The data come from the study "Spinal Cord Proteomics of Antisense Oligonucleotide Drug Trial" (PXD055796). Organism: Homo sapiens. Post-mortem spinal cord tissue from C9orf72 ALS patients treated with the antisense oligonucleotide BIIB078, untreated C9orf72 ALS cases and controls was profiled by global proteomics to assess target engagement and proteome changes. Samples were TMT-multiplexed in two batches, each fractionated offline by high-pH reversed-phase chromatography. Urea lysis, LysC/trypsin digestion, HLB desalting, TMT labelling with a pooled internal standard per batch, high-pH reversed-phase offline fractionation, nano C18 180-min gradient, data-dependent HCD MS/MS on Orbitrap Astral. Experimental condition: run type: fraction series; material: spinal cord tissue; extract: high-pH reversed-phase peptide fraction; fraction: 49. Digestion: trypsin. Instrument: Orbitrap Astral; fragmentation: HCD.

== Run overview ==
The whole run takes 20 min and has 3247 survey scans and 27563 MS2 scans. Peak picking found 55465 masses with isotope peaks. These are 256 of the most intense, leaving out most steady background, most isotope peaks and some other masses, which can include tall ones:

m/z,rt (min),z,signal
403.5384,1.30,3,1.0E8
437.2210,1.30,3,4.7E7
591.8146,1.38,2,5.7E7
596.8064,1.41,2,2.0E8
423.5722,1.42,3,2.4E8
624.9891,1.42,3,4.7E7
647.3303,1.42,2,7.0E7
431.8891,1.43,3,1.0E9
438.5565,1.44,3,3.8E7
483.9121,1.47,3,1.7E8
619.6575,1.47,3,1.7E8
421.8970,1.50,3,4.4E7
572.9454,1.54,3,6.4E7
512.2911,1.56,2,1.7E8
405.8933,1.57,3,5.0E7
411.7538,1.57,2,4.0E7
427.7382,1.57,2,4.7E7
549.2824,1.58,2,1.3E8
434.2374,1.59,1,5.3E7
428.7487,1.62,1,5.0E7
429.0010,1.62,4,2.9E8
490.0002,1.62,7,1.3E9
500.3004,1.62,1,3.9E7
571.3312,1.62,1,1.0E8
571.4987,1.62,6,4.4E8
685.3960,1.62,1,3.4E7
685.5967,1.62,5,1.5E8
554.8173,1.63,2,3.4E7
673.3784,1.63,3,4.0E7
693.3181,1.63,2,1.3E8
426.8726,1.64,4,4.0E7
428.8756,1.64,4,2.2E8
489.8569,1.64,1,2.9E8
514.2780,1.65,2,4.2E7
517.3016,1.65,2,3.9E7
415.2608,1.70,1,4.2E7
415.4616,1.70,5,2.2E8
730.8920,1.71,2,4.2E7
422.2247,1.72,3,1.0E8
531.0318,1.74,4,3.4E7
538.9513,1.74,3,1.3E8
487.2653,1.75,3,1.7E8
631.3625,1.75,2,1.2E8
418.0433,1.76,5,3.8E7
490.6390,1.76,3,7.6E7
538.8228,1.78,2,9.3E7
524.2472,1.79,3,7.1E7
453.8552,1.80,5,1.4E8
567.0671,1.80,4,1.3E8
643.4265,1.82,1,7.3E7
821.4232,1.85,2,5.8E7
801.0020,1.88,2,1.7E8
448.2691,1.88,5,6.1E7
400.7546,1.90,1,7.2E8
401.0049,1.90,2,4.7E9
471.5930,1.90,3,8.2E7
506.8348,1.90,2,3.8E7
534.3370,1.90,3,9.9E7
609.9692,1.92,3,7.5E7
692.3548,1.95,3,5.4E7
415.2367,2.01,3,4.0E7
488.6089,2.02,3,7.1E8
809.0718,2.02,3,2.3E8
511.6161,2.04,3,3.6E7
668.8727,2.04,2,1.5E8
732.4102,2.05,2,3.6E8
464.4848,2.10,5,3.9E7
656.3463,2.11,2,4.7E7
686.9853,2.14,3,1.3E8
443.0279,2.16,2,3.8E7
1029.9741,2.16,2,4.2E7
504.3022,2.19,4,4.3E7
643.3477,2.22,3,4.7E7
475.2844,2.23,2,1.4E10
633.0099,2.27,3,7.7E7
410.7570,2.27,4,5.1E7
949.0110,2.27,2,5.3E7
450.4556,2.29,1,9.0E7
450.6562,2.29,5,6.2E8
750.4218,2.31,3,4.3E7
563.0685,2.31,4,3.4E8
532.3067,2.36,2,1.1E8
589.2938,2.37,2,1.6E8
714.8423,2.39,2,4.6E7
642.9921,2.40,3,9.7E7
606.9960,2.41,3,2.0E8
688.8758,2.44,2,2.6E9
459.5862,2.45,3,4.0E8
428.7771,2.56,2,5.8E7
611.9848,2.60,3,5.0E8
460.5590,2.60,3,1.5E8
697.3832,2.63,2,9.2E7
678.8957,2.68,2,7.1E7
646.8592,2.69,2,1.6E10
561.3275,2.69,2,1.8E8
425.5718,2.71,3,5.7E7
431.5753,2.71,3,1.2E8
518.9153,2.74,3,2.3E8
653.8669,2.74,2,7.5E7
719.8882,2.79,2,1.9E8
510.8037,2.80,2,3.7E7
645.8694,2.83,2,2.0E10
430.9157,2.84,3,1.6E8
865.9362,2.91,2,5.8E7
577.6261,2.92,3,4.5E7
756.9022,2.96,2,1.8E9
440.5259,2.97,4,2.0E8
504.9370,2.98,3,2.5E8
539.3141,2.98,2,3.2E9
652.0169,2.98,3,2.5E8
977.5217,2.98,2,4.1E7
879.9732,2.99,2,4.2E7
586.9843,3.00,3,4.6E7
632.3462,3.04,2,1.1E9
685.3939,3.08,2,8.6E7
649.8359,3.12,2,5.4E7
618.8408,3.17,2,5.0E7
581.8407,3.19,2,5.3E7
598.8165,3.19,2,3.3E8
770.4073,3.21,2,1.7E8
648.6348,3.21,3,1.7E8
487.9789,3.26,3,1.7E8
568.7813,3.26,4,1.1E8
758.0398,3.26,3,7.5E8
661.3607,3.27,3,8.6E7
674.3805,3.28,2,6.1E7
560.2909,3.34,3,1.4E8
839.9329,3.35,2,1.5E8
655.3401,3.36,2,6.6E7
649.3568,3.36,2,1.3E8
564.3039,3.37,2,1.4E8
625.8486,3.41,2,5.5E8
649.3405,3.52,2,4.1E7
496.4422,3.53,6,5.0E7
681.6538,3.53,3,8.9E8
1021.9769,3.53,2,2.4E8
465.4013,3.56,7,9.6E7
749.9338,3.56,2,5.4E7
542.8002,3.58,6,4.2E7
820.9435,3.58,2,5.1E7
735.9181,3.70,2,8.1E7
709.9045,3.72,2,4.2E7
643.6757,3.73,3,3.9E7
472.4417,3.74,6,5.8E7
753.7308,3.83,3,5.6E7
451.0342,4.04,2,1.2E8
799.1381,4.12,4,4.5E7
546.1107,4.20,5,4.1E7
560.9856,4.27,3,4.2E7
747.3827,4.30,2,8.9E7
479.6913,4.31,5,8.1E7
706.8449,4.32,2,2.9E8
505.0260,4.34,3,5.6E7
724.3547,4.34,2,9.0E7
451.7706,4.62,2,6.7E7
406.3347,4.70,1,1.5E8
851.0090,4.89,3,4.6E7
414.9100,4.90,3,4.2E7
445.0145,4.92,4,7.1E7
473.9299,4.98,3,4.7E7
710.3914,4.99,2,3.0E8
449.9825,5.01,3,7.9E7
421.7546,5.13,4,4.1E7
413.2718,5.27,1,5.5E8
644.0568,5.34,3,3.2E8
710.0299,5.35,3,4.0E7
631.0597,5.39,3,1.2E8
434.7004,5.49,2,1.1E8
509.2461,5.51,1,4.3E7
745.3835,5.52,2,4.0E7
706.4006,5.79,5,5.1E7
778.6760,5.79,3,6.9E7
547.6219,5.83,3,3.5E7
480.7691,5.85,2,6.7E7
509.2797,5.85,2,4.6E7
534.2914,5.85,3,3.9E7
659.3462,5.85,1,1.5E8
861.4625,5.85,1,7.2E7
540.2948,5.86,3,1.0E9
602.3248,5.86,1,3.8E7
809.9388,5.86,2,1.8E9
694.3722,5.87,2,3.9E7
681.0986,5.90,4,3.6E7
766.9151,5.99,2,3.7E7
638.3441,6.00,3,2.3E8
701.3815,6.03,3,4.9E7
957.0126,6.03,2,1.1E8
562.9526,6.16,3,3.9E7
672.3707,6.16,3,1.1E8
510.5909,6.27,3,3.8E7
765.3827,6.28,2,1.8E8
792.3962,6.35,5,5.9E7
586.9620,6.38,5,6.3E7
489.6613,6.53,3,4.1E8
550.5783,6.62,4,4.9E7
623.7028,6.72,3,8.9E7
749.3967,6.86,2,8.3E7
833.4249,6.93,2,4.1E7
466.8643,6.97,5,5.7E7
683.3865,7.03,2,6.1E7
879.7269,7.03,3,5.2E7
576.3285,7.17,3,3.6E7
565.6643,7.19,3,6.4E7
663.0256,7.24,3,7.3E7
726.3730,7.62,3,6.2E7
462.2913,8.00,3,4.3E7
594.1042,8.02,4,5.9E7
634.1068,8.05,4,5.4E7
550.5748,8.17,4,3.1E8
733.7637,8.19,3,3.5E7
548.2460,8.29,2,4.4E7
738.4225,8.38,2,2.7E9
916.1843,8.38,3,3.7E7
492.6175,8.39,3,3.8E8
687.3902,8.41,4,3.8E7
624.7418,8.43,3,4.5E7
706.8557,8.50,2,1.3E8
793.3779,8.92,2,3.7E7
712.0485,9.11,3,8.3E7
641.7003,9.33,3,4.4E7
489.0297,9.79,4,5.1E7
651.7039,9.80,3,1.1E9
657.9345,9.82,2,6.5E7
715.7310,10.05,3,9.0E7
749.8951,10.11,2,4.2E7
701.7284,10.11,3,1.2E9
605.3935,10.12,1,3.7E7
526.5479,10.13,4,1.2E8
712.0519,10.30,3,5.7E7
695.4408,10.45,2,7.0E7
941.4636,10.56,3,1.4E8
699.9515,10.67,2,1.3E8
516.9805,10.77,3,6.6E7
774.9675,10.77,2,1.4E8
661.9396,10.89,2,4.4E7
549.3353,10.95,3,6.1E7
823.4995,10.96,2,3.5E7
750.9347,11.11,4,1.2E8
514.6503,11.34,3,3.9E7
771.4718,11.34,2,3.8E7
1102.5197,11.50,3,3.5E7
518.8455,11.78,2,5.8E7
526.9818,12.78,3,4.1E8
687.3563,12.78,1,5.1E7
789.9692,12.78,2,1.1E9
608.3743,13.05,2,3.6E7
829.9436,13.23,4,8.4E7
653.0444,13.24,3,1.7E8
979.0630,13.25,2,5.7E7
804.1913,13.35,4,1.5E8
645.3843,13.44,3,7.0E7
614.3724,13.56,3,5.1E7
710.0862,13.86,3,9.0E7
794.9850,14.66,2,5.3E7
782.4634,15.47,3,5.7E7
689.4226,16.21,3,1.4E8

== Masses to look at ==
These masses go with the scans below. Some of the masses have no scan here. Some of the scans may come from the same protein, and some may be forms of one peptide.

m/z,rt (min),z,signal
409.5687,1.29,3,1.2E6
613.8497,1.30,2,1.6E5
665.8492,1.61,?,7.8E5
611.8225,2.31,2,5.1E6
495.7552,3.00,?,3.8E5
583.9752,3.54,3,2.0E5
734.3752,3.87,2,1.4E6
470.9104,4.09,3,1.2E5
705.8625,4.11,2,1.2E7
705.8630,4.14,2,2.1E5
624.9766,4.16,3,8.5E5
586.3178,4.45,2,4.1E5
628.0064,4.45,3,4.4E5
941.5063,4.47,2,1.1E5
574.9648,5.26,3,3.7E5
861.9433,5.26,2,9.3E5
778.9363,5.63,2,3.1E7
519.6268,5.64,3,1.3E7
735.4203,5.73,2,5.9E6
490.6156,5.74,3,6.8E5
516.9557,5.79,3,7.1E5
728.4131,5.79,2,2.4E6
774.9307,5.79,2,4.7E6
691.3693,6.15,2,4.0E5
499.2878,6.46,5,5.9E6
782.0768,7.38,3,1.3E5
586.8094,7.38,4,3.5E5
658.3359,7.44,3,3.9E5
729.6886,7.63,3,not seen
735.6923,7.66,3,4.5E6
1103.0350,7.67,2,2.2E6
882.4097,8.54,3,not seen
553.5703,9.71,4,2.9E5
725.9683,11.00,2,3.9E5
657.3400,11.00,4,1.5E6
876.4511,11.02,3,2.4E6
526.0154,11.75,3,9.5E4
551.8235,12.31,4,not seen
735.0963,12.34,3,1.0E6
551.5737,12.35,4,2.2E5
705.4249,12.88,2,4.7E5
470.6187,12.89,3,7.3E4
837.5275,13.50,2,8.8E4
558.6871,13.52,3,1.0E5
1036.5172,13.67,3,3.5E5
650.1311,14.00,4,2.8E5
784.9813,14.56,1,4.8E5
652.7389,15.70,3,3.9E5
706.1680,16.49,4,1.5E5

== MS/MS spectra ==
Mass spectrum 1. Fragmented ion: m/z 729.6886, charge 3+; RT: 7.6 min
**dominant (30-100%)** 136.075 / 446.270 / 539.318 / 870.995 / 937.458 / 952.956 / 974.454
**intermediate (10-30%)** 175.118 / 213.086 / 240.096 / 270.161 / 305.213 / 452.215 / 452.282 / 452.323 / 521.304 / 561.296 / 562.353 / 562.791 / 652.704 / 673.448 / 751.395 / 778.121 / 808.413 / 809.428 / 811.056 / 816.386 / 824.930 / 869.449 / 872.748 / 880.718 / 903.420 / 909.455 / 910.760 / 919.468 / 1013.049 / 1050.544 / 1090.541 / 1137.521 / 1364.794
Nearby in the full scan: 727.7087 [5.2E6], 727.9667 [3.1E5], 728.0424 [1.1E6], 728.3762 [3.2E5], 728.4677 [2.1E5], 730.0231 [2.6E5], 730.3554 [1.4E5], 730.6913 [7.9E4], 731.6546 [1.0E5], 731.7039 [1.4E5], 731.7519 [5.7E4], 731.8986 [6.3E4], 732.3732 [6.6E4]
Fragment assignments: Imm-Y at 136.075 | y1 at 175.118 | int PD at 213.086 | tag ion at 305.213 | y4 at 446.270 | y9^2+ at 452.215 | b1 at 452.282 | b2-18 at 521.304 | b2 at 539.318 | y5 at 561.296 | b4 at 751.395 | b5 at 808.413 | y8 at 816.386 | y9 at 903.420 | b6 at 937.458 | y10 at 974.454 | b7 at 1050.544 | y11 at 1137.521
Peptide call: [+304.2071]-FSPDGELYASGS[-18.0106]EDGTLR
Probability: 60%
Could also be: [+304.2071]-FSPDGELYASGSE[-18.0106]DGTLR, probability 25%; another sequence or form, probability 15%
These differ only in where the modification sits.

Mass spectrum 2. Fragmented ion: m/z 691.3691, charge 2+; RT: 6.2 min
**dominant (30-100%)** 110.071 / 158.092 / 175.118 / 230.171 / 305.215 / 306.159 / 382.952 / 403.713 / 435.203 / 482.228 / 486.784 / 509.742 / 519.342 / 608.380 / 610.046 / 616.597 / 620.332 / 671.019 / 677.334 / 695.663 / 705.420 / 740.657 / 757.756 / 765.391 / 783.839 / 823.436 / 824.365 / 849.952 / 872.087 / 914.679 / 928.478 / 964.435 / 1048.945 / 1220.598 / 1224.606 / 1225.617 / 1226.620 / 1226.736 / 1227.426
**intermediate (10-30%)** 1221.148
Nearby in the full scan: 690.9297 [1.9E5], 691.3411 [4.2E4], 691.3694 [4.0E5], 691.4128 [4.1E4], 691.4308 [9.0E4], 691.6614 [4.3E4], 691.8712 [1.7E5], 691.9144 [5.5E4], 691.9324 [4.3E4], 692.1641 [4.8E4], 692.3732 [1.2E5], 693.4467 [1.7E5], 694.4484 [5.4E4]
Fragment assignments: y1-17 at 158.092 | y1 at 175.118 | tag ion at 305.215 | y2 at 306.159 | y3 at 435.203 | b2 at 519.342 | y5 at 677.334 | b4 at 705.420 | y8 at 964.435
Peptide call: [+304.2071]-ITGELEEMR
Probability: 99%
Could also be: nothing close

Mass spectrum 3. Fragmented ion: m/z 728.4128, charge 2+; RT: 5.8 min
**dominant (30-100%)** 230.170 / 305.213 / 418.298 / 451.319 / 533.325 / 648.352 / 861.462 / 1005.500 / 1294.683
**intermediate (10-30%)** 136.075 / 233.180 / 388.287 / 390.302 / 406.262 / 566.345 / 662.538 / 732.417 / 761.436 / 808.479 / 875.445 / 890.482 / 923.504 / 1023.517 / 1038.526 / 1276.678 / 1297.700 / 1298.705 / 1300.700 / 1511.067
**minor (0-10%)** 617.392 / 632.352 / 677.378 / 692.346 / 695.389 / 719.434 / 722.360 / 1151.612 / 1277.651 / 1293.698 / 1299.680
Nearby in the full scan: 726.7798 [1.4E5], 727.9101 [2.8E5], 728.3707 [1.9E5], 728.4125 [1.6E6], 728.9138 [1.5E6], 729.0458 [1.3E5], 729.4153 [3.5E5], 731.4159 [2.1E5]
Fragment assignments: tag ion at 305.213 | a1 at 390.302 | b1 at 418.298 | y1 at 451.319 | b2 at 533.325 | y2 at 566.345 | b3 at 648.352 | y3-18 at 677.378 | y3 at 695.389 | b4 at 761.436 | y4 at 808.479 | b5 at 890.482 | y5 at 923.504 | b6 at 1005.500 | y6 at 1038.526
Peptide call: [+304.2071]-IDDLEDK[+304.2071]
Probability: 99%
Could also be: nothing close

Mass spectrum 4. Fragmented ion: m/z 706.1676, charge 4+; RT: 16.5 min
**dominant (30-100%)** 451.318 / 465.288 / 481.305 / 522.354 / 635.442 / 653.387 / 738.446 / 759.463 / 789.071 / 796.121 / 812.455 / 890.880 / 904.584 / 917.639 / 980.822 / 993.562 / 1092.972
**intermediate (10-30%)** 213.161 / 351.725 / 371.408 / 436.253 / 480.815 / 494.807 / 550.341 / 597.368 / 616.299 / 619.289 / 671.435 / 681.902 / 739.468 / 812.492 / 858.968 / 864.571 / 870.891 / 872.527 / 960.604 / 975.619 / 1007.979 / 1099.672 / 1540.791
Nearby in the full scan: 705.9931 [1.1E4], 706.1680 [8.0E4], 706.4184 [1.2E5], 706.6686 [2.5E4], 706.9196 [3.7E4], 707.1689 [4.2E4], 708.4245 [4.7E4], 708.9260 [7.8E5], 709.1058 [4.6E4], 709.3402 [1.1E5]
Fragment assignments: y1 at 451.318 | y2 at 522.354 | y3 at 635.442 | b5 at 759.463 | y12^2+ at 812.455 | y6 at 960.604 | b9 at 1099.672
Peptide call: [+304.2071]-LINGGVAGLVGVTC[+57.0215]VFPIDLAK[+304.2071]
Probability: 90%
Could also be: nothing close

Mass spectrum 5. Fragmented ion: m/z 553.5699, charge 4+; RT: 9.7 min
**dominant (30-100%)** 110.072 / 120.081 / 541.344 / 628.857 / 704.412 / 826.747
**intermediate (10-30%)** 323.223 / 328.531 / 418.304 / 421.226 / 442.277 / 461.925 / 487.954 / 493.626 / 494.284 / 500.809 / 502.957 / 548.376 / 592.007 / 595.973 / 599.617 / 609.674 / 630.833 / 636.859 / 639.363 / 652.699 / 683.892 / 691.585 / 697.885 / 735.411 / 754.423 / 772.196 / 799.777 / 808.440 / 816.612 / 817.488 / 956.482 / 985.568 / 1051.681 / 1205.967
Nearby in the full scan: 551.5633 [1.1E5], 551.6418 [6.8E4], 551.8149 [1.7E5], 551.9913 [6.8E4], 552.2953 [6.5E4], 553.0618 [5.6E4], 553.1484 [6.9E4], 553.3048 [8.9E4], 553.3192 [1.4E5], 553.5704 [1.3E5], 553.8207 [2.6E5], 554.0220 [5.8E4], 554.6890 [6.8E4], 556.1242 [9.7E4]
Fragment assignments: none made
Peptide call: unassigned

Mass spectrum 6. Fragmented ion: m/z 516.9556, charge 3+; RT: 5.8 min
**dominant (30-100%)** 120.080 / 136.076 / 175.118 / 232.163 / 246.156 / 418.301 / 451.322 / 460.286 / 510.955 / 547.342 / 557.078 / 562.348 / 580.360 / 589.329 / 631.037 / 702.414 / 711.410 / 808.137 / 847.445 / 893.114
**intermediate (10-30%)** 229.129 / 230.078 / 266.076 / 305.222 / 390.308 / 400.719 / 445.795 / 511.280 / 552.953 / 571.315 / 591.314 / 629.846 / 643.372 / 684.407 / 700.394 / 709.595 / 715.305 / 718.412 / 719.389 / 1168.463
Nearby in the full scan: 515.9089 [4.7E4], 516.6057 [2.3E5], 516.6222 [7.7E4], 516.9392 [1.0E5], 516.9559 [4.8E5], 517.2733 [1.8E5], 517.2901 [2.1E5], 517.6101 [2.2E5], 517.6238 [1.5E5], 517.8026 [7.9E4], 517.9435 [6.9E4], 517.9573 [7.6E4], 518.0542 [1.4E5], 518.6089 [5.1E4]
Fragment assignments: y1 at 175.118 | y2-17 at 229.129 | y2 at 246.156 | a1 at 390.308 | b1 at 418.301 | y4 at 460.286 | precursor-18^3+ at 510.955 | precursor-17^3+ at 511.280 | b2 at 547.342 | y5-18 at 571.315 | y5 at 589.329 | b3-18 at 643.372 | y6-18 at 684.407 | b4-18 at 700.394 | y6 at 702.414 | b4 at 718.412 | b5 at 847.445
Peptide call: [+304.2071]-LENGEIETIAR
Probability: 99%
Could also be: nothing close

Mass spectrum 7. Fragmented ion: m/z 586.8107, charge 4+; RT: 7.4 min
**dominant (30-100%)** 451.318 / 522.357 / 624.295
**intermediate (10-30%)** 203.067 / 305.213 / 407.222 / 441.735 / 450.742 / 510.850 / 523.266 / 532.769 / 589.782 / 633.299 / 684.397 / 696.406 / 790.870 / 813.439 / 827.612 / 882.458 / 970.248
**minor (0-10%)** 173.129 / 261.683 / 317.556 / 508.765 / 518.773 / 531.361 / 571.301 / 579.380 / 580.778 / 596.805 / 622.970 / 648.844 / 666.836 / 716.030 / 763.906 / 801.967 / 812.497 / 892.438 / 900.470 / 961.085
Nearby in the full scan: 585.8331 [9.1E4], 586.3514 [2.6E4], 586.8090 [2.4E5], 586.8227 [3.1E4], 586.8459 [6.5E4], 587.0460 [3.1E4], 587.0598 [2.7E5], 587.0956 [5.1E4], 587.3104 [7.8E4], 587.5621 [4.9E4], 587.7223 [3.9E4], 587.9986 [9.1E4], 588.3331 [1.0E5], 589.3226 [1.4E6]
Fragment assignments: int DS at 203.067 | y2^2+ at 261.683 | tag ion at 305.213 | b4^2+ at 407.222 | b5-18^2+ at 441.735 | b5^2+ at 450.742 | y1 at 451.318 | y2 at 522.357 | b6-18^2+ at 523.266 | b7-18^2+ at 580.778 | b7^2+ at 589.782 | b8-18^2+ at 624.295 | b8^2+ at 633.299 | b3 at 684.397 | b11^2+ at 790.870 | b4 at 813.439 | b5-18 at 882.458 | b5 at 900.470
Peptide call: [+304.2071]-HLEESYDSLSDELAK[+304.2071]
Probability: 99%
Could also be: nothing close

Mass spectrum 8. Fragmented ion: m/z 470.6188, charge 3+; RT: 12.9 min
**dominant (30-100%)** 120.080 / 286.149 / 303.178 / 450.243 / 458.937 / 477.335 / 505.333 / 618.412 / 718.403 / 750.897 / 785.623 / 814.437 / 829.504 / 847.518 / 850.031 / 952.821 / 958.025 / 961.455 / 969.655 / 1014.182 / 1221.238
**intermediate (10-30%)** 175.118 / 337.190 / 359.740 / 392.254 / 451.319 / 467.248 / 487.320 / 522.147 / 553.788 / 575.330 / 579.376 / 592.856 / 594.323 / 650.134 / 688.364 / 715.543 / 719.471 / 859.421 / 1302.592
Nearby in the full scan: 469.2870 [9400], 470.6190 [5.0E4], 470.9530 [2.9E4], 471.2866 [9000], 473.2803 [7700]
Fragment assignments: Imm-F at 120.080 | y1 at 175.118 | y3-17 at 286.149 | y3 at 303.178 | b1 at 392.254 | y4 at 450.243 | a2 at 477.335 | b2-18 at 487.320 | b2 at 505.333 | b3 at 618.412 | b4 at 719.471 | b5-18 at 829.504 | b5 at 847.518
Peptide call: [+304.2071]-SILTQIFGAR
Probability: 99%
Could also be: nothing close

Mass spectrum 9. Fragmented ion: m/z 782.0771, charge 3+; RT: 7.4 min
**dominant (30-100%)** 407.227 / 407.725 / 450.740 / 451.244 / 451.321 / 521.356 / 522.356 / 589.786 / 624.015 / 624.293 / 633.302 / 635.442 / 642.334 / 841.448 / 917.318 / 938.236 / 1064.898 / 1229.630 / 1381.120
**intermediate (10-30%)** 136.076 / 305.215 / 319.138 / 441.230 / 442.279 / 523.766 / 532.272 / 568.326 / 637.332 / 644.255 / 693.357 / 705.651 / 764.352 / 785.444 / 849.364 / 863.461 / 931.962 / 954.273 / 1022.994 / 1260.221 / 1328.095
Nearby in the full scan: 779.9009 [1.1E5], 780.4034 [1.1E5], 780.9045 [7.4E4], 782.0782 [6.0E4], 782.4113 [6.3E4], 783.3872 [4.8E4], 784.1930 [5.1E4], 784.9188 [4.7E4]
The same neutral mass as scan 7, in a different charge state and at about the same time. Shared peaks include that scan's b4^2+, b5^2+, b7^2+, b8^2+, y1 and y2.
Fragment assignments: Imm-Y at 136.076 | tag ion at 305.215 | b4^2+ at 407.227 | b1 at 442.279 | b5^2+ at 450.740 | b5^2+ isotope at 451.244 | y1 at 451.321 | y2 at 522.356 | b6^2+ at 532.272 | b7^2+ at 589.786 | b8-18^2+ at 624.293 | b8^2+ at 633.302 | y3 at 635.442
Peptide call: [+304.2071]-HLEESYDSLSDELAK[+304.2071]
Probability: 99%
Could also be: nothing close

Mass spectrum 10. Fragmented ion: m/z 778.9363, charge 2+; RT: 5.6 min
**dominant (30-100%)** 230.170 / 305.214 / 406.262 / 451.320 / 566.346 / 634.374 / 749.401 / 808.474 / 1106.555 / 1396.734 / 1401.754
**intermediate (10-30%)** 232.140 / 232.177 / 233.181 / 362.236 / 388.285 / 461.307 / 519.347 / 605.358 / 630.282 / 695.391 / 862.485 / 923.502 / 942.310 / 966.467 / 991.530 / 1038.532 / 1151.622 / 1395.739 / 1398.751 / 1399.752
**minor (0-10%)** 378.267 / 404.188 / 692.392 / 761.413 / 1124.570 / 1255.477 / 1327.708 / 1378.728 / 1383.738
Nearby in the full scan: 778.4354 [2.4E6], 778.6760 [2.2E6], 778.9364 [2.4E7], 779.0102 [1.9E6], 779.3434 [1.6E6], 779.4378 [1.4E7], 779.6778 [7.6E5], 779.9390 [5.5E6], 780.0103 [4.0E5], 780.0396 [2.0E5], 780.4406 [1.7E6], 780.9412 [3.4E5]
Relative to scan 3, the neutral mass is about 101.05 Da heavier. Recurring here: scan 3's y1, y2, y3, y4, y5 and y6. Shifted by that mass: scan 3's b1 to 519.347 (b2 here), b2 to 634.374 (b3 here), b3 to 749.401 (b4 here), b4 to 862.485 (b5 here), b5 to 991.530 (b6 here).
Fragment assignments: tag ion at 305.214 | a1 at 378.267 | b1 at 406.262 | y1 at 451.320 | b2 at 519.347 | y2 at 566.346 | b3 at 634.374 | y3 at 695.391 | b4 at 749.401 | y4 at 808.474 | b5 at 862.485 | y5 at 923.502 | b6 at 991.530 | y6 at 1038.532 | b7 at 1106.555 | y7 at 1151.622
Peptide call: [+304.2071]-TIDDLEDK[+304.2071]
Probability: 99%
Could also be: nothing close

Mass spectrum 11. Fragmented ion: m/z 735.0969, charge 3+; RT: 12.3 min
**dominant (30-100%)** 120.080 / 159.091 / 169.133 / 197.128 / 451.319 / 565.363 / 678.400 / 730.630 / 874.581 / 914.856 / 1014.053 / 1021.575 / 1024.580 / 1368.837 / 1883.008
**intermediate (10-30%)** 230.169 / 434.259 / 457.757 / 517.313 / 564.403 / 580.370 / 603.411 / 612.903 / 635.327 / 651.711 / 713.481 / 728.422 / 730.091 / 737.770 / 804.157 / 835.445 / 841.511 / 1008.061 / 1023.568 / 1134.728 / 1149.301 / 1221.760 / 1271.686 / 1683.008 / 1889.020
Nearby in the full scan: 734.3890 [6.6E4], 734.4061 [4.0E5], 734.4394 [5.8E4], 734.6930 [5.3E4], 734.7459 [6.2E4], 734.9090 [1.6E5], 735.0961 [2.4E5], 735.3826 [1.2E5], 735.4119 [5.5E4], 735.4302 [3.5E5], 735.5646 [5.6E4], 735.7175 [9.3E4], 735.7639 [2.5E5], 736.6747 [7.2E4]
Fragment assignments: Imm-F at 120.080 | b1 at 434.259 | int GLK[+304.2071] at 603.411 | b3 at 635.327 | b5 at 835.445 | y5 at 874.581 | y7 at 1134.728 | y8 at 1221.760 | y9 at 1368.837 | y12 at 1683.008
Peptide call: [+304.2071]-ESNTVFSFLGLK[+304.2071]PR
Probability: 99%
Could also be: nothing close

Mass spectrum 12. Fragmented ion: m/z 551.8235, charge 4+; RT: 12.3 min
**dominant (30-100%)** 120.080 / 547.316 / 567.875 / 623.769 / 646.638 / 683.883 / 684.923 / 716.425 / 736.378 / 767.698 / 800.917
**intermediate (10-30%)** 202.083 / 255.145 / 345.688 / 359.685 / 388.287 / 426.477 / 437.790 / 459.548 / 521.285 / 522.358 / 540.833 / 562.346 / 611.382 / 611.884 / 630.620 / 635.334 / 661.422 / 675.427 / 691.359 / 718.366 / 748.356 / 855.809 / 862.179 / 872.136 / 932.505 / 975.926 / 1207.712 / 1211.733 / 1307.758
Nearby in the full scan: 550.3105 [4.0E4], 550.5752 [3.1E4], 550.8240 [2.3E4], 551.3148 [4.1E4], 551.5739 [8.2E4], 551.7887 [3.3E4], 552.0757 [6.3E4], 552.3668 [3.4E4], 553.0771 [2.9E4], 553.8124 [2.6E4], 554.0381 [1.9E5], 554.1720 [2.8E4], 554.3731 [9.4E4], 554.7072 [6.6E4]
Fragment assignments: Imm-F at 120.080 | y2-17 at 255.145 | y5^2+ at 437.790 | b2 at 521.285 | precursor-17^4+ at 547.316 | y7^2+ at 567.875 | y8^2+ at 611.382 | y8^2+ isotope at 611.884 | b3 at 635.334 | y9^2+ at 684.923 | b4-18 at 718.366 | b4 at 736.378
Peptide call: [+304.2071]-ESNTVFSFLGLK[+304.2071]PR as its M+1 isotope
Probability: 99%
Could also be: nothing close

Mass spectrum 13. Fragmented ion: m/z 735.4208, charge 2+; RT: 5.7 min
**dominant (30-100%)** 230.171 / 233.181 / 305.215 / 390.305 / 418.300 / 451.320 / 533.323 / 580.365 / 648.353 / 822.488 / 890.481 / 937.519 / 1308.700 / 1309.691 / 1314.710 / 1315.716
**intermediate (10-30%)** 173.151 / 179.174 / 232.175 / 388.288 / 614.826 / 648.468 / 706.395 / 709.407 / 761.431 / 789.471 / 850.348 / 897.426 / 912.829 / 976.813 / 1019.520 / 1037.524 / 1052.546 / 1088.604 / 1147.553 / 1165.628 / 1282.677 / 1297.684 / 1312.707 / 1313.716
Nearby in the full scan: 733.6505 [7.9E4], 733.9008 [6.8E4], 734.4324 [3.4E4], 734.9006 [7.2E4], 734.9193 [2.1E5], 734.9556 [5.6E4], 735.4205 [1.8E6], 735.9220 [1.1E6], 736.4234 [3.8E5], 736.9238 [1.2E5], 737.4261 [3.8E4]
Fragment assignments: tag ion at 305.215 | a1 at 390.305 | b1 at 418.300 | y1 at 451.320 | b2 at 533.323 | y2 at 580.365 | b3 at 648.353 | y3 at 709.407 | b4 at 761.431 | y4 at 822.488 | b5 at 890.481 | y5 at 937.519 | b6 at 1019.520 | y6 at 1052.546
Peptide call: [+304.2071]-IDDLEEK[+304.2071]
Probability: 98%
Could also be: nothing close

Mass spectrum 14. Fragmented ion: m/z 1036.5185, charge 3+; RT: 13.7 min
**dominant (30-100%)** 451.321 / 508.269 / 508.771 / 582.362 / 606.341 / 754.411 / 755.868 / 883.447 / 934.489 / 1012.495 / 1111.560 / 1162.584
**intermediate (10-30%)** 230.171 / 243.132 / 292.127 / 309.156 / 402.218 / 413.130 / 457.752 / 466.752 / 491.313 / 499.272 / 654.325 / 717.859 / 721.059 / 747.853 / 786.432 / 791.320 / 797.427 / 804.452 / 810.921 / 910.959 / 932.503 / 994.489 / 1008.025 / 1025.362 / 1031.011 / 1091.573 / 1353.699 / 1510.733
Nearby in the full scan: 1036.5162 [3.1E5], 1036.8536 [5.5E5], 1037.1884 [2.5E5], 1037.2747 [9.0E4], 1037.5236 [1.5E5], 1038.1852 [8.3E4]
Fragment assignments: int IE at 243.132 | int YQ at 292.127 | y1 at 451.321 | b2 at 491.313 | y2 at 582.362 | b3 at 606.341 | y4 at 754.411 | b5-18 at 786.432 | b5 at 804.452 | y5 at 883.447 | b6 at 932.503 | y6-18 at 994.489 | y6 at 1012.495 | y7 at 1111.560 | b8 at 1162.584 | y9 at 1353.699 | b11 at 1510.733
Peptide call: [+304.2071]-SVDPTQTEYQGMIEIVEEGDMK[+304.2071]
Probability: 99%
Could also be: nothing close

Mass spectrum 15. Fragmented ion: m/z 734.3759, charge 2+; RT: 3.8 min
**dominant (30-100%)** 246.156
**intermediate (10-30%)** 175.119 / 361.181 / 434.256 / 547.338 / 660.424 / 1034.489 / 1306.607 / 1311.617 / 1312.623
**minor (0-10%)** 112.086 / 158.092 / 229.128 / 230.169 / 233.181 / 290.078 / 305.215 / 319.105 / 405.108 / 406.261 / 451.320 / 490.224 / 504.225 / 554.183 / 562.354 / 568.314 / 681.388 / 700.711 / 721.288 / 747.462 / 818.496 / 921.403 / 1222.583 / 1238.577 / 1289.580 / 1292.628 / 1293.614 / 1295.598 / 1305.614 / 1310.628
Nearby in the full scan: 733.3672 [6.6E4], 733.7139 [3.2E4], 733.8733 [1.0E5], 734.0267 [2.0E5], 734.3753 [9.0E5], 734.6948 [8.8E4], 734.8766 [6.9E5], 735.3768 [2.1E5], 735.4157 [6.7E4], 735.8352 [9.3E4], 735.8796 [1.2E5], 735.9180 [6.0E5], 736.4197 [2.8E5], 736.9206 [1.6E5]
Fragment assignments: Imm-R-17 at 112.086 | y1-17 at 158.092 | y1 at 175.119 | y2-17 at 229.128 | y2 at 246.156 | int C[+57.0215]E at 290.078 | tag ion at 305.215 | int SAC[+57.0215] at 319.105 | y3 at 361.181 | int C[+57.0215]ED at 405.108 | a1 at 406.261 | b1 at 434.256 | y4 at 490.224 | b2 at 547.338 | b3 at 660.424 | y6 at 721.288 | b4 at 747.462 | b5 at 818.496 | y8 at 921.403 | y9 at 1034.489 | b8 at 1222.583 | b9 at 1293.614
Peptide call: [+304.2071]-ELLSAC[+57.0215]EDAR
Probability: 99%
Could also be: nothing close

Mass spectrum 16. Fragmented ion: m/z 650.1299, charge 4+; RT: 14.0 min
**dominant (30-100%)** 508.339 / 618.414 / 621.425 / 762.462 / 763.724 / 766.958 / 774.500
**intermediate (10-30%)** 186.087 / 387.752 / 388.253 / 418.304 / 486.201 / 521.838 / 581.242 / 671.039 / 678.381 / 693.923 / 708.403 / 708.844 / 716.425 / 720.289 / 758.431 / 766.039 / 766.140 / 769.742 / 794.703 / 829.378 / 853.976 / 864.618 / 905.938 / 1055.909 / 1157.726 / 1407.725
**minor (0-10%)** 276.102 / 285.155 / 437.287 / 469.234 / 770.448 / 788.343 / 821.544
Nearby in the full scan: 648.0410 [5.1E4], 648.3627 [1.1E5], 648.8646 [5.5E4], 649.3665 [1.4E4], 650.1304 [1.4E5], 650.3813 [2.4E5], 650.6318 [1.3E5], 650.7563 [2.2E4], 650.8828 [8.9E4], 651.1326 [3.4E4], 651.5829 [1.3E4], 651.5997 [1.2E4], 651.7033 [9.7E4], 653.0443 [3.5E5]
Fragment assignments: int GM[+15.9949]A at 276.102 | int VGQ at 285.155 | b1 at 418.304 | y2 at 508.339 | b3 at 618.414 | y3 at 621.425 | b5 at 774.500 | y5 at 821.544 | y14-18^2+ at 853.976 | b9 at 1157.726
Peptide call: [+304.2071]-ITVVGVGQVGM[+15.9949]AC[+57.0215]AISILGK[+304.2071]
Probability: 90%
Could also be: nothing close

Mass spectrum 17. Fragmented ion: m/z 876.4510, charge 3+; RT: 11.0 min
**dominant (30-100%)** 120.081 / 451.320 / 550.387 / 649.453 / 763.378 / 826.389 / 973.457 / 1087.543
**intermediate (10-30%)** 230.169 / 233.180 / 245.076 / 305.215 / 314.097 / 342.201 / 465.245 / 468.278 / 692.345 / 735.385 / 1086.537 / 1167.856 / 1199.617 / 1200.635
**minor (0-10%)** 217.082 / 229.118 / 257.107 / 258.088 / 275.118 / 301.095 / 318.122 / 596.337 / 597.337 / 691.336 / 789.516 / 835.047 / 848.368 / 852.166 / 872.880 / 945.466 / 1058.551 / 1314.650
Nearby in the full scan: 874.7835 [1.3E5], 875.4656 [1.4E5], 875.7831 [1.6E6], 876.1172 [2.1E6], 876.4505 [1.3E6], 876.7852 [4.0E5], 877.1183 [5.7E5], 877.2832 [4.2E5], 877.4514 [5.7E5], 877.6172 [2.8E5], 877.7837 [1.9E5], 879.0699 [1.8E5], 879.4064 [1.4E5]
Fragment assignments: Imm-F at 120.081 | int ES at 217.082 | int LD at 229.118 | int DE at 245.076 | tag ion at 305.215 | int LLD at 342.201 | y1 at 451.320 | b1 at 468.278 | y2 at 550.387 | b2 at 596.337 | b2 isotope at 597.337 | y3 at 649.453 | b4 at 826.389 | a5 at 945.466 | b5 at 973.457 | a6 at 1058.551 | b6 at 1086.537 | b6 isotope at 1087.543 | b7 at 1199.617 | b8 at 1314.650
Peptide call: [+304.2071]-YQDDFLLDESEC[+57.0215]RVVK[+304.2071] as its M+3 isotope
Probability: 90%
Could also be: nothing close

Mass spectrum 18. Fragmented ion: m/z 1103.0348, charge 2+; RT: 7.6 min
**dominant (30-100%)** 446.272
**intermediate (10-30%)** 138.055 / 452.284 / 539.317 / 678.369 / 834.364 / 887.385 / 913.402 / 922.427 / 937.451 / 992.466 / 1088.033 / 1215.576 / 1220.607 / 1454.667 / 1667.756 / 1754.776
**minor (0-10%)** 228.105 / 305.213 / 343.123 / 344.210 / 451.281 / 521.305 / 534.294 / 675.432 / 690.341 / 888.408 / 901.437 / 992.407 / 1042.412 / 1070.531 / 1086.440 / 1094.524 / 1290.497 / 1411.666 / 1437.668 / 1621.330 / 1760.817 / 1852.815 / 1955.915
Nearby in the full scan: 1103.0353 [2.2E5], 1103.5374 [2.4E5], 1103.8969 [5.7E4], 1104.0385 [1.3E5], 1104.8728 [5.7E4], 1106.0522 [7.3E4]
Fragment assignments: tag ion at 305.213 | y4 at 446.272 | b1 at 452.284 | b2-18 at 521.305 | b2 at 539.317 | y6 at 690.341 | b6 at 937.451 | y10 at 992.466 | precursor-17^2+ at 1094.524 | y14-17 at 1437.668 | y14 at 1454.667
Peptide call: [+304.2071]-FSPDGELYASGSEDGTLR
Probability: 90%
Could also be: nothing close

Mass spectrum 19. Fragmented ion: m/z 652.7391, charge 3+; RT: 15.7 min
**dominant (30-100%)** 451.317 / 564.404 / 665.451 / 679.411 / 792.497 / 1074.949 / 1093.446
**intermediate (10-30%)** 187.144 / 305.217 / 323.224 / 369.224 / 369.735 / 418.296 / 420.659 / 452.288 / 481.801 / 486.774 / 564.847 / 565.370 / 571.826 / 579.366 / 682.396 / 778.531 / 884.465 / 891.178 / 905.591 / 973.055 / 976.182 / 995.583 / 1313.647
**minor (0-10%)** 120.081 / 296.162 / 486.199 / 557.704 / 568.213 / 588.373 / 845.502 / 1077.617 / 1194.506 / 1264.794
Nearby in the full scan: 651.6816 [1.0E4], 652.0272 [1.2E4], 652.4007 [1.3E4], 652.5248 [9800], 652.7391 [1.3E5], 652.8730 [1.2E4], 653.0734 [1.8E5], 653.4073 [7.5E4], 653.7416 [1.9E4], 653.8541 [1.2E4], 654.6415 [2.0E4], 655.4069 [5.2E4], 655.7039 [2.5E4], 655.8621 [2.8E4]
Fragment assignments: Imm-F at 120.081 | tag ion at 305.217 | y1 at 451.317 | b1 at 452.288 | y2 at 564.404 | b2 at 565.370 | y3 at 665.451 | b3 at 679.411 | y4 at 778.531 | b4 at 792.497 | b5 at 905.591 | b7 at 1077.617
Peptide call: [+304.2071]-FLNLLGDTITLK[+304.2071]
Probability: 99%
Could also be: nothing close

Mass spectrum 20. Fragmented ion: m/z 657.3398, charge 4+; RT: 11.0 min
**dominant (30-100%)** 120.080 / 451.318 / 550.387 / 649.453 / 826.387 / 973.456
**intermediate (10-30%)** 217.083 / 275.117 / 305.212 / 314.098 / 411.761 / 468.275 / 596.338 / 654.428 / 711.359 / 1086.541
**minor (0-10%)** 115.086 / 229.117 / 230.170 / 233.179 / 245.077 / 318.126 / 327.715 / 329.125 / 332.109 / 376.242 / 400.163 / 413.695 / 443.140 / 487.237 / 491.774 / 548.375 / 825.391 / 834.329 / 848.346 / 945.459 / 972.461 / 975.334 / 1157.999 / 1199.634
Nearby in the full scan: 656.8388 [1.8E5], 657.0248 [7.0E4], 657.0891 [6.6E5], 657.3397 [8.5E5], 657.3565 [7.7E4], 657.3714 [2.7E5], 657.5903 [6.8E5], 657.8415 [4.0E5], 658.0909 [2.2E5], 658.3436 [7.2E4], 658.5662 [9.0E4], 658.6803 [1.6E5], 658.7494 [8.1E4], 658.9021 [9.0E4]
Fragment assignments: Imm-F at 120.080 | int ES at 217.083 | int LD at 229.117 | int DE at 245.077 | tag ion at 305.212 | int DES-18 at 314.098 | int DES at 332.109 | y1 at 451.318 | b1 at 468.275 | y2 at 550.387 | b2 at 596.338 | y3 at 649.453 | b3 at 711.359 | b4 at 826.387 | a5 at 945.459 | b5 at 973.456 | b6 at 1086.541 | b7 at 1199.634
Peptide call: [+304.2071]-YQDDFLLDESEC[+57.0215]RVVK[+304.2071] as its M+2 isotope
Probability: 90%
Could also be: nothing close

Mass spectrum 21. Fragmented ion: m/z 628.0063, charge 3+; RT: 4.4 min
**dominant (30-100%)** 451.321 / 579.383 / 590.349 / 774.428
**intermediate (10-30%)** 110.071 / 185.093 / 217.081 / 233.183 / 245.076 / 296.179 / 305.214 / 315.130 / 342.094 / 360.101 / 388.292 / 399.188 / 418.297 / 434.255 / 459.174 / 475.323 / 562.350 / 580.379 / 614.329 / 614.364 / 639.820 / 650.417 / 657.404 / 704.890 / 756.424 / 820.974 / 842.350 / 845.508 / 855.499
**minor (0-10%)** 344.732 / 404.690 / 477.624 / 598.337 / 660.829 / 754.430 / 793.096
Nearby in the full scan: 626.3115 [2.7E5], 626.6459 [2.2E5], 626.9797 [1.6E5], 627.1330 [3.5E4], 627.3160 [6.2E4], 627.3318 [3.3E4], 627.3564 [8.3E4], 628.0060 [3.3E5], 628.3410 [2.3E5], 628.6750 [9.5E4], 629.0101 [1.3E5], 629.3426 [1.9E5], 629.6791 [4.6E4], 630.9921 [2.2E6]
Fragment assignments: int PS at 185.093 | int DE-28 at 217.081 | int DE at 245.076 | tag ion at 305.214 | int DAQ at 315.130 | int DPSV at 399.188 | b1 at 418.297 | y1 at 451.321 | int VDED at 459.174 | b2 at 475.323 | a3 at 562.350 | y2 at 579.383 | b3 at 590.349 | y3 at 650.417 | b5-18 at 756.424 | b5 at 774.428 | b6-18 at 855.499
Peptide call: [+304.2071]-IGDPSVDEDAQK[+304.2071]
Probability: 99%
Could also be: nothing close

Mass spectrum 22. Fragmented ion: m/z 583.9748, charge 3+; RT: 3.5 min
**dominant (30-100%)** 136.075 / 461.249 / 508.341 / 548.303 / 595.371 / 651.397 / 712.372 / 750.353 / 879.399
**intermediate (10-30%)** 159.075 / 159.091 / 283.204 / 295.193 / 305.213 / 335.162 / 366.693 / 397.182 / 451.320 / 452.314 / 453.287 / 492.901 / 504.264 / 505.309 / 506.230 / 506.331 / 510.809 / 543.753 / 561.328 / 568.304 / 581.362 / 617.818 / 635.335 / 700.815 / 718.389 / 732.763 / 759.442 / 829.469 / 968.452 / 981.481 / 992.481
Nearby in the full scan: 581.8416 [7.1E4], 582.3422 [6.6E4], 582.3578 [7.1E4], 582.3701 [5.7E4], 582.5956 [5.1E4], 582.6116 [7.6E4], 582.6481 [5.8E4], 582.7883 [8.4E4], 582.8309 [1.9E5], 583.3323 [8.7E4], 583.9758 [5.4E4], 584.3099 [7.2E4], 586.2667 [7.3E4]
Fragment assignments: Imm-Y at 136.075 | tag ion at 305.213 | y1 at 451.320 | y2 at 508.341 | y3 at 595.371 | b3 at 635.335 | b4 at 750.353 | b5 at 879.399 | b6 at 992.481
Peptide call: [+304.2071]-DNTN[+0.9840]EIYSGK[+304.2071]
Probability: 90%
Could also be: [+304.2071]-DN[+0.9840]TNEIYSGK[+304.2071], probability 5%
These differ only in where the modification sits.

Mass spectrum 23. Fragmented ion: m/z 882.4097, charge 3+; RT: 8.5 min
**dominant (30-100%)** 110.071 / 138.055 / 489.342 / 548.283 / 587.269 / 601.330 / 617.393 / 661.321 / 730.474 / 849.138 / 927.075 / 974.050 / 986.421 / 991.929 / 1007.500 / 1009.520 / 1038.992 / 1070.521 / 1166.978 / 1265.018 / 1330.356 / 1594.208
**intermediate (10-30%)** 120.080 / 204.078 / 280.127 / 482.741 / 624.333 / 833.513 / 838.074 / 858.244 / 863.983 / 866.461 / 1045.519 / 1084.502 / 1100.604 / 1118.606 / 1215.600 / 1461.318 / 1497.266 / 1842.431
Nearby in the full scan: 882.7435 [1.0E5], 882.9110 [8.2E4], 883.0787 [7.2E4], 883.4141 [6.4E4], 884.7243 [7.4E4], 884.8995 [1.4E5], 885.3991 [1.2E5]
Fragment assignments: Imm-F at 120.080 | b2 at 489.342 | b3 at 617.393 | b4 at 730.474 | y9-64 at 986.421 | b8-18 at 1100.604 | b8 at 1118.606
Peptide call: [+304.2071]-ALQLEDGSFC[+57.0215]AVPEGSENDM[+15.9949]R
Probability: 60%
Could also be: another sequence or form, probability 40%

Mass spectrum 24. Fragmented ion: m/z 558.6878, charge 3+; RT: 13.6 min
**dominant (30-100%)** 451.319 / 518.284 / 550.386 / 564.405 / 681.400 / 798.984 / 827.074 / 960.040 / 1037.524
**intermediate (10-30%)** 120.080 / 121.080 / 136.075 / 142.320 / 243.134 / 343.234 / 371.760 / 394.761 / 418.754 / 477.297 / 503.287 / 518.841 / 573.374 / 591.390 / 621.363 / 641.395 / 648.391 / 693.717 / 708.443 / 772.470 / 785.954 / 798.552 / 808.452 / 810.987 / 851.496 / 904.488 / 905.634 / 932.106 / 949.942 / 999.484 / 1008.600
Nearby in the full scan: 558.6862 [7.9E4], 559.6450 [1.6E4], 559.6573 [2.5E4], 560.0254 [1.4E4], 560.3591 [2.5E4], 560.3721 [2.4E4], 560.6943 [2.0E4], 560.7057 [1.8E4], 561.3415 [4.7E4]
Fragment assignments: Imm-Y at 136.075 | y1 at 451.319 | y2 at 550.386 | b5 at 798.552
Peptide call: [+304.2071]-VPAILYYVK[+304.2071]
Probability: 90%
Could also be: nothing close

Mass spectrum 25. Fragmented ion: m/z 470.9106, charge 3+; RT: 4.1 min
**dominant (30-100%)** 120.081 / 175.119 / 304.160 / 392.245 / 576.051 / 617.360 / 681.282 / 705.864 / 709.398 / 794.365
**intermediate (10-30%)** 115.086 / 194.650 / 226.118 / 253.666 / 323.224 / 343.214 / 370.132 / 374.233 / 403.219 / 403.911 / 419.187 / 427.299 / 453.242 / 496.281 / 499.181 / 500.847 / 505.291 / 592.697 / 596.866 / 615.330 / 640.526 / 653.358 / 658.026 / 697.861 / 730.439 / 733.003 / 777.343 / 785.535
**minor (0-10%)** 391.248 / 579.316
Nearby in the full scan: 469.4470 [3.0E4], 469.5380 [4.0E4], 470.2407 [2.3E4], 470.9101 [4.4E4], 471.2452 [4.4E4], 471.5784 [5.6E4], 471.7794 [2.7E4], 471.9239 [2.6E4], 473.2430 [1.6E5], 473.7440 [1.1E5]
Fragment assignments: Imm-F at 120.081 | y1 at 175.119 | int PQ at 226.118 | y2 at 304.160 | b1 at 392.245 | y3 at 419.187 | b3 at 617.360 | y5 at 681.282 | precursor^2+ at 705.864 | b4 at 730.439 | y6-17 at 777.343 | y6 at 794.365
Peptide call: [+304.2071]-SPQIFDDER
Probability: 99%
Could also be: nothing close

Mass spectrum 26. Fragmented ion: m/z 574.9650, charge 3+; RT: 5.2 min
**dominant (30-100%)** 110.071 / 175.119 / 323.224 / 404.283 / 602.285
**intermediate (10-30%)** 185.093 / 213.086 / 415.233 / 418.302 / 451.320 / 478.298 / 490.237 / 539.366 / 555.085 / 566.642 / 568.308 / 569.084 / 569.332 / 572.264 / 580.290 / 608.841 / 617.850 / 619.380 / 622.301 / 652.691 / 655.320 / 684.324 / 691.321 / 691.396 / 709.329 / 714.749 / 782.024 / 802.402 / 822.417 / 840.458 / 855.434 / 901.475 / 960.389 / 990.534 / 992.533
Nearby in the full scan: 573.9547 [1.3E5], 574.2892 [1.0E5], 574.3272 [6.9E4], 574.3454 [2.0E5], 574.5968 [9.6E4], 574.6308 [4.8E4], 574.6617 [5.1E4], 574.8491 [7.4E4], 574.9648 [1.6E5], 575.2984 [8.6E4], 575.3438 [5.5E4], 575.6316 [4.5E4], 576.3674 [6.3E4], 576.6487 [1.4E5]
Fragment assignments: y1 at 175.119 | y5 at 602.285 | b3 at 622.301 | b4-18 at 691.321 | b4 at 709.329 | y7 at 802.402 | b5 at 822.417 | y8 at 901.475
Peptide call: [+304.2071]-N[+0.9840]SDSIVSLPQSDR
Probability: 95%
Could also be: nothing close

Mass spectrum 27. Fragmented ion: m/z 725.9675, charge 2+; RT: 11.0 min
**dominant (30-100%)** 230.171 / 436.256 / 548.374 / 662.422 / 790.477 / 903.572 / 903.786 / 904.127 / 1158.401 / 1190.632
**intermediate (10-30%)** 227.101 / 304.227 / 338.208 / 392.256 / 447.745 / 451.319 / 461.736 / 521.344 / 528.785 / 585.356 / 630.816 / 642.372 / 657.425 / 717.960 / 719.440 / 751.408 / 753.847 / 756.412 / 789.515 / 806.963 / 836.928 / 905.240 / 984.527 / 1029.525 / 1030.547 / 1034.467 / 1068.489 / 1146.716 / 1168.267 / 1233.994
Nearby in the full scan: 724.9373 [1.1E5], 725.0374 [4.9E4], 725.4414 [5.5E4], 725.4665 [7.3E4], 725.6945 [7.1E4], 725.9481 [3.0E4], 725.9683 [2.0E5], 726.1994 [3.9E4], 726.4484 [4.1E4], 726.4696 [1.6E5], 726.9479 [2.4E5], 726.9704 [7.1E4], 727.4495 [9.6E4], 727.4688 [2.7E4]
Fragment assignments: b1 at 436.256 | y1 at 451.319 | a2 at 521.344 | y2 at 548.374 | b3 at 662.422 | b4 at 719.440 | y5 at 789.515 | b5 at 790.477 | b6 at 903.572
Peptide call: [+304.2071]-MLLGALPK[+304.2071]
Probability: 99%
Could also be: nothing close

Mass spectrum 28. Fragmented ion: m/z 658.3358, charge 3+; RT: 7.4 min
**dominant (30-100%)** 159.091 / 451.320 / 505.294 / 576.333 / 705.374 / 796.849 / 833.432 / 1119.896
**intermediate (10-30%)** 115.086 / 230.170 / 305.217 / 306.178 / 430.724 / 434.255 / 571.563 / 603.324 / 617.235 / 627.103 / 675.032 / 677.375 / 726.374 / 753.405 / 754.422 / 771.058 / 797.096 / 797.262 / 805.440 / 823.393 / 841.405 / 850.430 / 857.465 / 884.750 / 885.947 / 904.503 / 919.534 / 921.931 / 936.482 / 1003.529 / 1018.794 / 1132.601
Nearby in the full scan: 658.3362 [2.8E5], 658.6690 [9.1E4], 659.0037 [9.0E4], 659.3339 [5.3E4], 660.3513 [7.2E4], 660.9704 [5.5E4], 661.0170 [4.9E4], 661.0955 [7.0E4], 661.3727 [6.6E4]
Fragment assignments: Imm-W at 159.091 | tag ion at 305.217 | y2^2+ at 306.178 | b1 at 434.255 | y1 at 451.320 | b2 at 505.294 | b3 at 576.333 | a4 at 677.375 | b4 at 705.374 | y3 at 726.374 | a5 at 805.440 | y4-18 at 823.393 | b5 at 833.432 | y4 at 841.405 | y5-18 at 936.482 | b7 at 1132.601
Peptide call: [+304.2071]-EAAEQWLDDC[+57.0215]K[+304.2071]
Probability: 99%
Could also be: nothing close

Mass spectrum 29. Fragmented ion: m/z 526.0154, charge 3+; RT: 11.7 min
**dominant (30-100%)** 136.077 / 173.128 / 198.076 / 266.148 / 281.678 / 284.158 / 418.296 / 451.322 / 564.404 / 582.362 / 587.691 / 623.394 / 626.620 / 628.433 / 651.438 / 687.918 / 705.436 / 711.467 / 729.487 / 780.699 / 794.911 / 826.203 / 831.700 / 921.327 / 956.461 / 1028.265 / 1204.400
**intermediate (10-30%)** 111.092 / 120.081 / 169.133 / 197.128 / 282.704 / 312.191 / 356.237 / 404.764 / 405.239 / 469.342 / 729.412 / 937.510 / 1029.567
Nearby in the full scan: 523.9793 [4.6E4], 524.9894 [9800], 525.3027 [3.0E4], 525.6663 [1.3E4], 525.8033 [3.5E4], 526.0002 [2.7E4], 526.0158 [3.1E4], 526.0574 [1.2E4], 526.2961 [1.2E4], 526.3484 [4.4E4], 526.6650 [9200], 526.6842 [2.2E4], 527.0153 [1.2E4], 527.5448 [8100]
Fragment assignments: y2^2+ at 282.704 | int PLT at 312.191 | b1 at 418.296 | y1 at 451.322 | y2 at 564.404 | b3 at 628.433 | y3 at 651.438 | b4-18 at 711.467 | b4 at 729.487
Peptide call: [+304.2071]-LPLTPVSLK[+304.2071]
Probability: 99%
Could also be: nothing close

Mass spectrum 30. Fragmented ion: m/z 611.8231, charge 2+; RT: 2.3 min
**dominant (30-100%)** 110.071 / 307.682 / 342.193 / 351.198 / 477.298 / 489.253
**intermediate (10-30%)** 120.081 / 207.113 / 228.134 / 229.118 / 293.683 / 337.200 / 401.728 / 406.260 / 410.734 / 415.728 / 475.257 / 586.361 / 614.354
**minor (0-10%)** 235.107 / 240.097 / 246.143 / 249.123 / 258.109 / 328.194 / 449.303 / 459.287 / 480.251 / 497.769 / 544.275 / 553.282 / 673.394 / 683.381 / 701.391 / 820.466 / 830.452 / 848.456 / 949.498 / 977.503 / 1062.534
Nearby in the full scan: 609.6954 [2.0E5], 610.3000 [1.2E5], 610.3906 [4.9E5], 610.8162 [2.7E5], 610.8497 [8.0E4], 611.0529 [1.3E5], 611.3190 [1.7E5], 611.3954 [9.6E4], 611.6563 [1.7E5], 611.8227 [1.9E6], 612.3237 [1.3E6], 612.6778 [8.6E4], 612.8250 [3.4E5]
Fragment assignments: Imm-H at 110.071 | Imm-F at 120.081 | int SF-28 at 207.113 | y2-18 at 228.134 | y2-17 at 229.118 | int SF at 235.107 | int EQ-18 at 240.097 | y2 at 246.143 | int EQ at 258.109 | b4-18^2+ at 342.193 | b4^2+ at 351.198 | b1 at 406.260 | b5-18^2+ at 415.728 | a2 at 449.303 | b2-18 at 459.287 | b2 at 477.298 | b6-18^2+ at 480.251 | b6^2+ at 489.253 | b7-18^2+ at 544.275 | b7^2+ at 553.282 | a3 at 586.361 | b3 at 614.354 | a4 at 673.394 | b4-18 at 683.381 | b4 at 701.391 | a5 at 820.466 | b5-18 at 830.452 | b5 at 848.456 | a6 at 949.498 | b6 at 977.503
Peptide call: [+304.2071]-TAHSFEQV
Probability: 99%
Could also be: nothing close

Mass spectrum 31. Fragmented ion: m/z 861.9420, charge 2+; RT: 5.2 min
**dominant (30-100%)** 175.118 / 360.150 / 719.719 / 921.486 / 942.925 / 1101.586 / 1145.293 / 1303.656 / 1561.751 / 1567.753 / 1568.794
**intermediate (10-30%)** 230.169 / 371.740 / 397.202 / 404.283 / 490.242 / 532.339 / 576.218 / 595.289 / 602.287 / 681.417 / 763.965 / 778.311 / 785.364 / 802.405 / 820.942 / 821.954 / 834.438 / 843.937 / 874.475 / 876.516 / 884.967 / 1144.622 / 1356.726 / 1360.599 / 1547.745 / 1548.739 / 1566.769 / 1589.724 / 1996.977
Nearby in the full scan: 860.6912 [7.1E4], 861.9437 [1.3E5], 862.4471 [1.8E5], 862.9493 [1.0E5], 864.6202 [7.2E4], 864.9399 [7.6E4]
The same neutral mass as scan 26, in a different charge state and at about the same time. Recurring here: that scan's y1, y5 and y7.
Fragment assignments: y1 at 175.118 | y3-17 at 360.150 | b2-17 at 490.242 | y5 at 602.287 | y7 at 802.405 | b6 at 921.486 | y10 at 1101.586 | y12 at 1303.656
Peptide call: [+304.2071]-N[+0.9840]SDSIVSLPQSDR
Probability: 55%
Could also be: another sequence or form, probability 45%

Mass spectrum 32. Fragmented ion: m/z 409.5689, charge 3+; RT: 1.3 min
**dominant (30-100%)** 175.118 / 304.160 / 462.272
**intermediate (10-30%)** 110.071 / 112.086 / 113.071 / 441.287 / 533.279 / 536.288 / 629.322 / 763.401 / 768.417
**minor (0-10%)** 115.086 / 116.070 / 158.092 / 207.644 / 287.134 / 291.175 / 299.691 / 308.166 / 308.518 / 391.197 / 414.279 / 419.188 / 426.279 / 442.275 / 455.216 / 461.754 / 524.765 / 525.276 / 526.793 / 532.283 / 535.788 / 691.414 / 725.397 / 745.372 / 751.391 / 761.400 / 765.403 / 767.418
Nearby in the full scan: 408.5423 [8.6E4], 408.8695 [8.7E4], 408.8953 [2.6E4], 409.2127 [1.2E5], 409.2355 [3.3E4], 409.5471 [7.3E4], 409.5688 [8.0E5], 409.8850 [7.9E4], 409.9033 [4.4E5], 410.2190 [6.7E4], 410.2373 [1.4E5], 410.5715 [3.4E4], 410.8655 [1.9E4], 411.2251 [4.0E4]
Fragment assignments: Imm-H at 110.071 | Imm-R-17 at 112.086 | y1-17 at 158.092 | y1 at 175.118 | y2-17 at 287.134 | b2-17^2+ at 291.175 | b2^2+ at 299.691 | y2 at 304.160 | a1 at 414.279 | y3 at 419.188 | b1 at 442.275 | int PLDE at 455.216 | b5^2+ at 462.272 | b6^2+ at 526.793 | y5 at 629.322 | y6-18 at 767.418
Peptide call: [+304.2071]-HRPLDER
Probability: 99%
Could also be: nothing close

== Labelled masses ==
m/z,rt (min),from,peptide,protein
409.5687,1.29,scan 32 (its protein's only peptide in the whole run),[+304.2071]-HRPLDER,WASHC1 (or a close relative) (rests on one peptide)
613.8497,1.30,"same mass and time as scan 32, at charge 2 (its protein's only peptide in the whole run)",[+304.2071]-HRPLDER,WASHC1 (or a close relative) (rests on one peptide)
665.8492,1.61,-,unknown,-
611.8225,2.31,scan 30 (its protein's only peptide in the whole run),[+304.2071]-TAHSFEQV,DCLK1 (or a close relative) (rests on one peptide)
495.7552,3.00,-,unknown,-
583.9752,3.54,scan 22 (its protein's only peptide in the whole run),[+304.2071]-DNTN[+0.9840]EIYSGK[+304.2071] (site uncertain),ITGB1 (rests on one peptide)
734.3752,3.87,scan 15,[+304.2071]-ELLSAC[+57.0215]EDAR,SPTBN4
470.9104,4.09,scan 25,[+304.2071]-SPQIFDDER,MYO1D
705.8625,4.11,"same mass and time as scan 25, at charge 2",[+304.2071]-SPQIFDDER,MYO1D
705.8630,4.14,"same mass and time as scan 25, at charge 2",[+304.2071]-SPQIFDDER,MYO1D
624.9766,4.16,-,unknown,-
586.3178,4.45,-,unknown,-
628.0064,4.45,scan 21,[+304.2071]-IGDPSVDEDAQK[+304.2071],SYNE3
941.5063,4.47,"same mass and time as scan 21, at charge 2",[+304.2071]-IGDPSVDEDAQK[+304.2071],SYNE3
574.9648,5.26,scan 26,[+304.2071]-N[+0.9840]SDSIVSLPQSDR,CLASP1
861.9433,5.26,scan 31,[+304.2071]-N[+0.9840]SDSIVSLPQSDR (uncertain),"CLASP1, if the peptide is right"
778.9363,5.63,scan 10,[+304.2071]-TIDDLEDK[+304.2071],a variant or close relative of TPM4
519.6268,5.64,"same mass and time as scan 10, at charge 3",[+304.2071]-TIDDLEDK[+304.2071],a variant or close relative of TPM4
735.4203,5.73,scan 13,[+304.2071]-IDDLEEK[+304.2071],TPM4 (or a close relative)
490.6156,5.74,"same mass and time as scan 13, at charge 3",[+304.2071]-IDDLEEK[+304.2071],TPM4 (or a close relative)
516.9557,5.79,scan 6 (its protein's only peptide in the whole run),[+304.2071]-LENGEIETIAR,APMAP (rests on one peptide)
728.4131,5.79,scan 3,[+304.2071]-IDDLEDK[+304.2071],a variant or close relative of TPM4
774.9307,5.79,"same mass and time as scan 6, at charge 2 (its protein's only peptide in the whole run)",[+304.2071]-LENGEIETIAR,APMAP (rests on one peptide)
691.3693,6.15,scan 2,[+304.2071]-ITGELEEMR,SYNE3
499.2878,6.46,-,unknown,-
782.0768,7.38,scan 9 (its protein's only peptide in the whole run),[+304.2071]-HLEESYDSLSDELAK[+304.2071],KIF5A (rests on one peptide)
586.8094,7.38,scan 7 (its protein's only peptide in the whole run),[+304.2071]-HLEESYDSLSDELAK[+304.2071],KIF5A (rests on one peptide)
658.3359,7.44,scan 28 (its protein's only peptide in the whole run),[+304.2071]-EAAEQWLDDC[+57.0215]K[+304.2071],FRYL (rests on one peptide)
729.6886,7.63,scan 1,[+304.2071]-FSPDGELYASGS[-18.0106]EDGTLR (site uncertain),STRAP
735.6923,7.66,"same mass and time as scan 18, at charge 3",[+304.2071]-FSPDGELYASGSEDGTLR,STRAP
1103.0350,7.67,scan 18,[+304.2071]-FSPDGELYASGSEDGTLR,STRAP
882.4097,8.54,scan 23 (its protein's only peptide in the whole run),[+304.2071]-ALQLEDGSFC[+57.0215]AVPEGSENDM[+15.9949]R (uncertain),"PGGT1B, if the peptide is right (rests on one peptide)"
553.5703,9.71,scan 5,unknown,-
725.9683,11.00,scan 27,[+304.2071]-MLLGALPK[+304.2071],CLASP1 (or a close relative)
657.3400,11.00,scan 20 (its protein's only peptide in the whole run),[+304.2071]-YQDDFLLDESEC[+57.0215]RVVK[+304.2071] as its M+2 isotope,DCLK1 (rests on one peptide)
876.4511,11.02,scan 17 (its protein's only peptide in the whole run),[+304.2071]-YQDDFLLDESEC[+57.0215]RVVK[+304.2071] as its M+3 isotope,DCLK1 (rests on one peptide)
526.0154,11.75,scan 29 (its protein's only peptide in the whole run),[+304.2071]-LPLTPVSLK[+304.2071],OSMR (rests on one peptide)
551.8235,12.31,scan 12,[+304.2071]-ESNTVFSFLGLK[+304.2071]PR as its M+1 isotope,SH3BGRL2
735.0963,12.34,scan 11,[+304.2071]-ESNTVFSFLGLK[+304.2071]PR,SH3BGRL2
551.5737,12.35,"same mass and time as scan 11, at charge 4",[+304.2071]-ESNTVFSFLGLK[+304.2071]PR,SH3BGRL2
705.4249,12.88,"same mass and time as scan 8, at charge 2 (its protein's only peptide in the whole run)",[+304.2071]-SILTQIFGAR,KIDINS220 (rests on one peptide)
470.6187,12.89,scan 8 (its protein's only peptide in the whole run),[+304.2071]-SILTQIFGAR,KIDINS220 (rests on one peptide)
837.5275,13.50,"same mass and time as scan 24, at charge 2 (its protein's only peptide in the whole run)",[+304.2071]-VPAILYYVK[+304.2071],PAN2 (rests on one peptide)
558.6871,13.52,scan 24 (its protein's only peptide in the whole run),[+304.2071]-VPAILYYVK[+304.2071],PAN2 (rests on one peptide)
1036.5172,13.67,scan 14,[+304.2071]-SVDPTQTEYQGMIEIVEEGDMK[+304.2071],CSDE1
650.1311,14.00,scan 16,[+304.2071]-ITVVGVGQVGM[+15.9949]AC[+57.0215]AISILGK[+304.2071],LDHB
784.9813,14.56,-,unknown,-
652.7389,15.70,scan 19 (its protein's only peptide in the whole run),[+304.2071]-FLNLLGDTITLK[+304.2071],GARNL3 (rests on one peptide)
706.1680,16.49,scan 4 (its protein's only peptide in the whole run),[+304.2071]-LINGGVAGLVGVTC[+57.0215]VFPIDLAK[+304.2071],SLC25A18 (rests on one peptide)

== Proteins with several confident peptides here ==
- Scans 2 and 21: 2 peptides of Nesprin-3 (SYNE3, Q6ZMZ3). These scans cover residues 184-195 and 298-306 of its 975 residues.
- Scans 3, 10 and 13: 3 peptides of Tropomyosin alpha-4 chain (TPM4, P67936) or of its close relatives.
- Scans 17, 20 and 30: 2 peptides of Serine/threonine-protein kinase DCLK1 (DCLK1, O15075). These scans cover residues 209-216 and 265-280 of its 740 residues. 1 of the peptides could also come from a close relative.
- Scans 26 and 27: 2 peptides of CLIP-associating protein 1 (CLASP1, Q7Z460). These scans cover residues 542-554 and 1060-1067 of its 1538 residues. 1 of the peptides could also come from a close relative. Scan 31 may belong here too.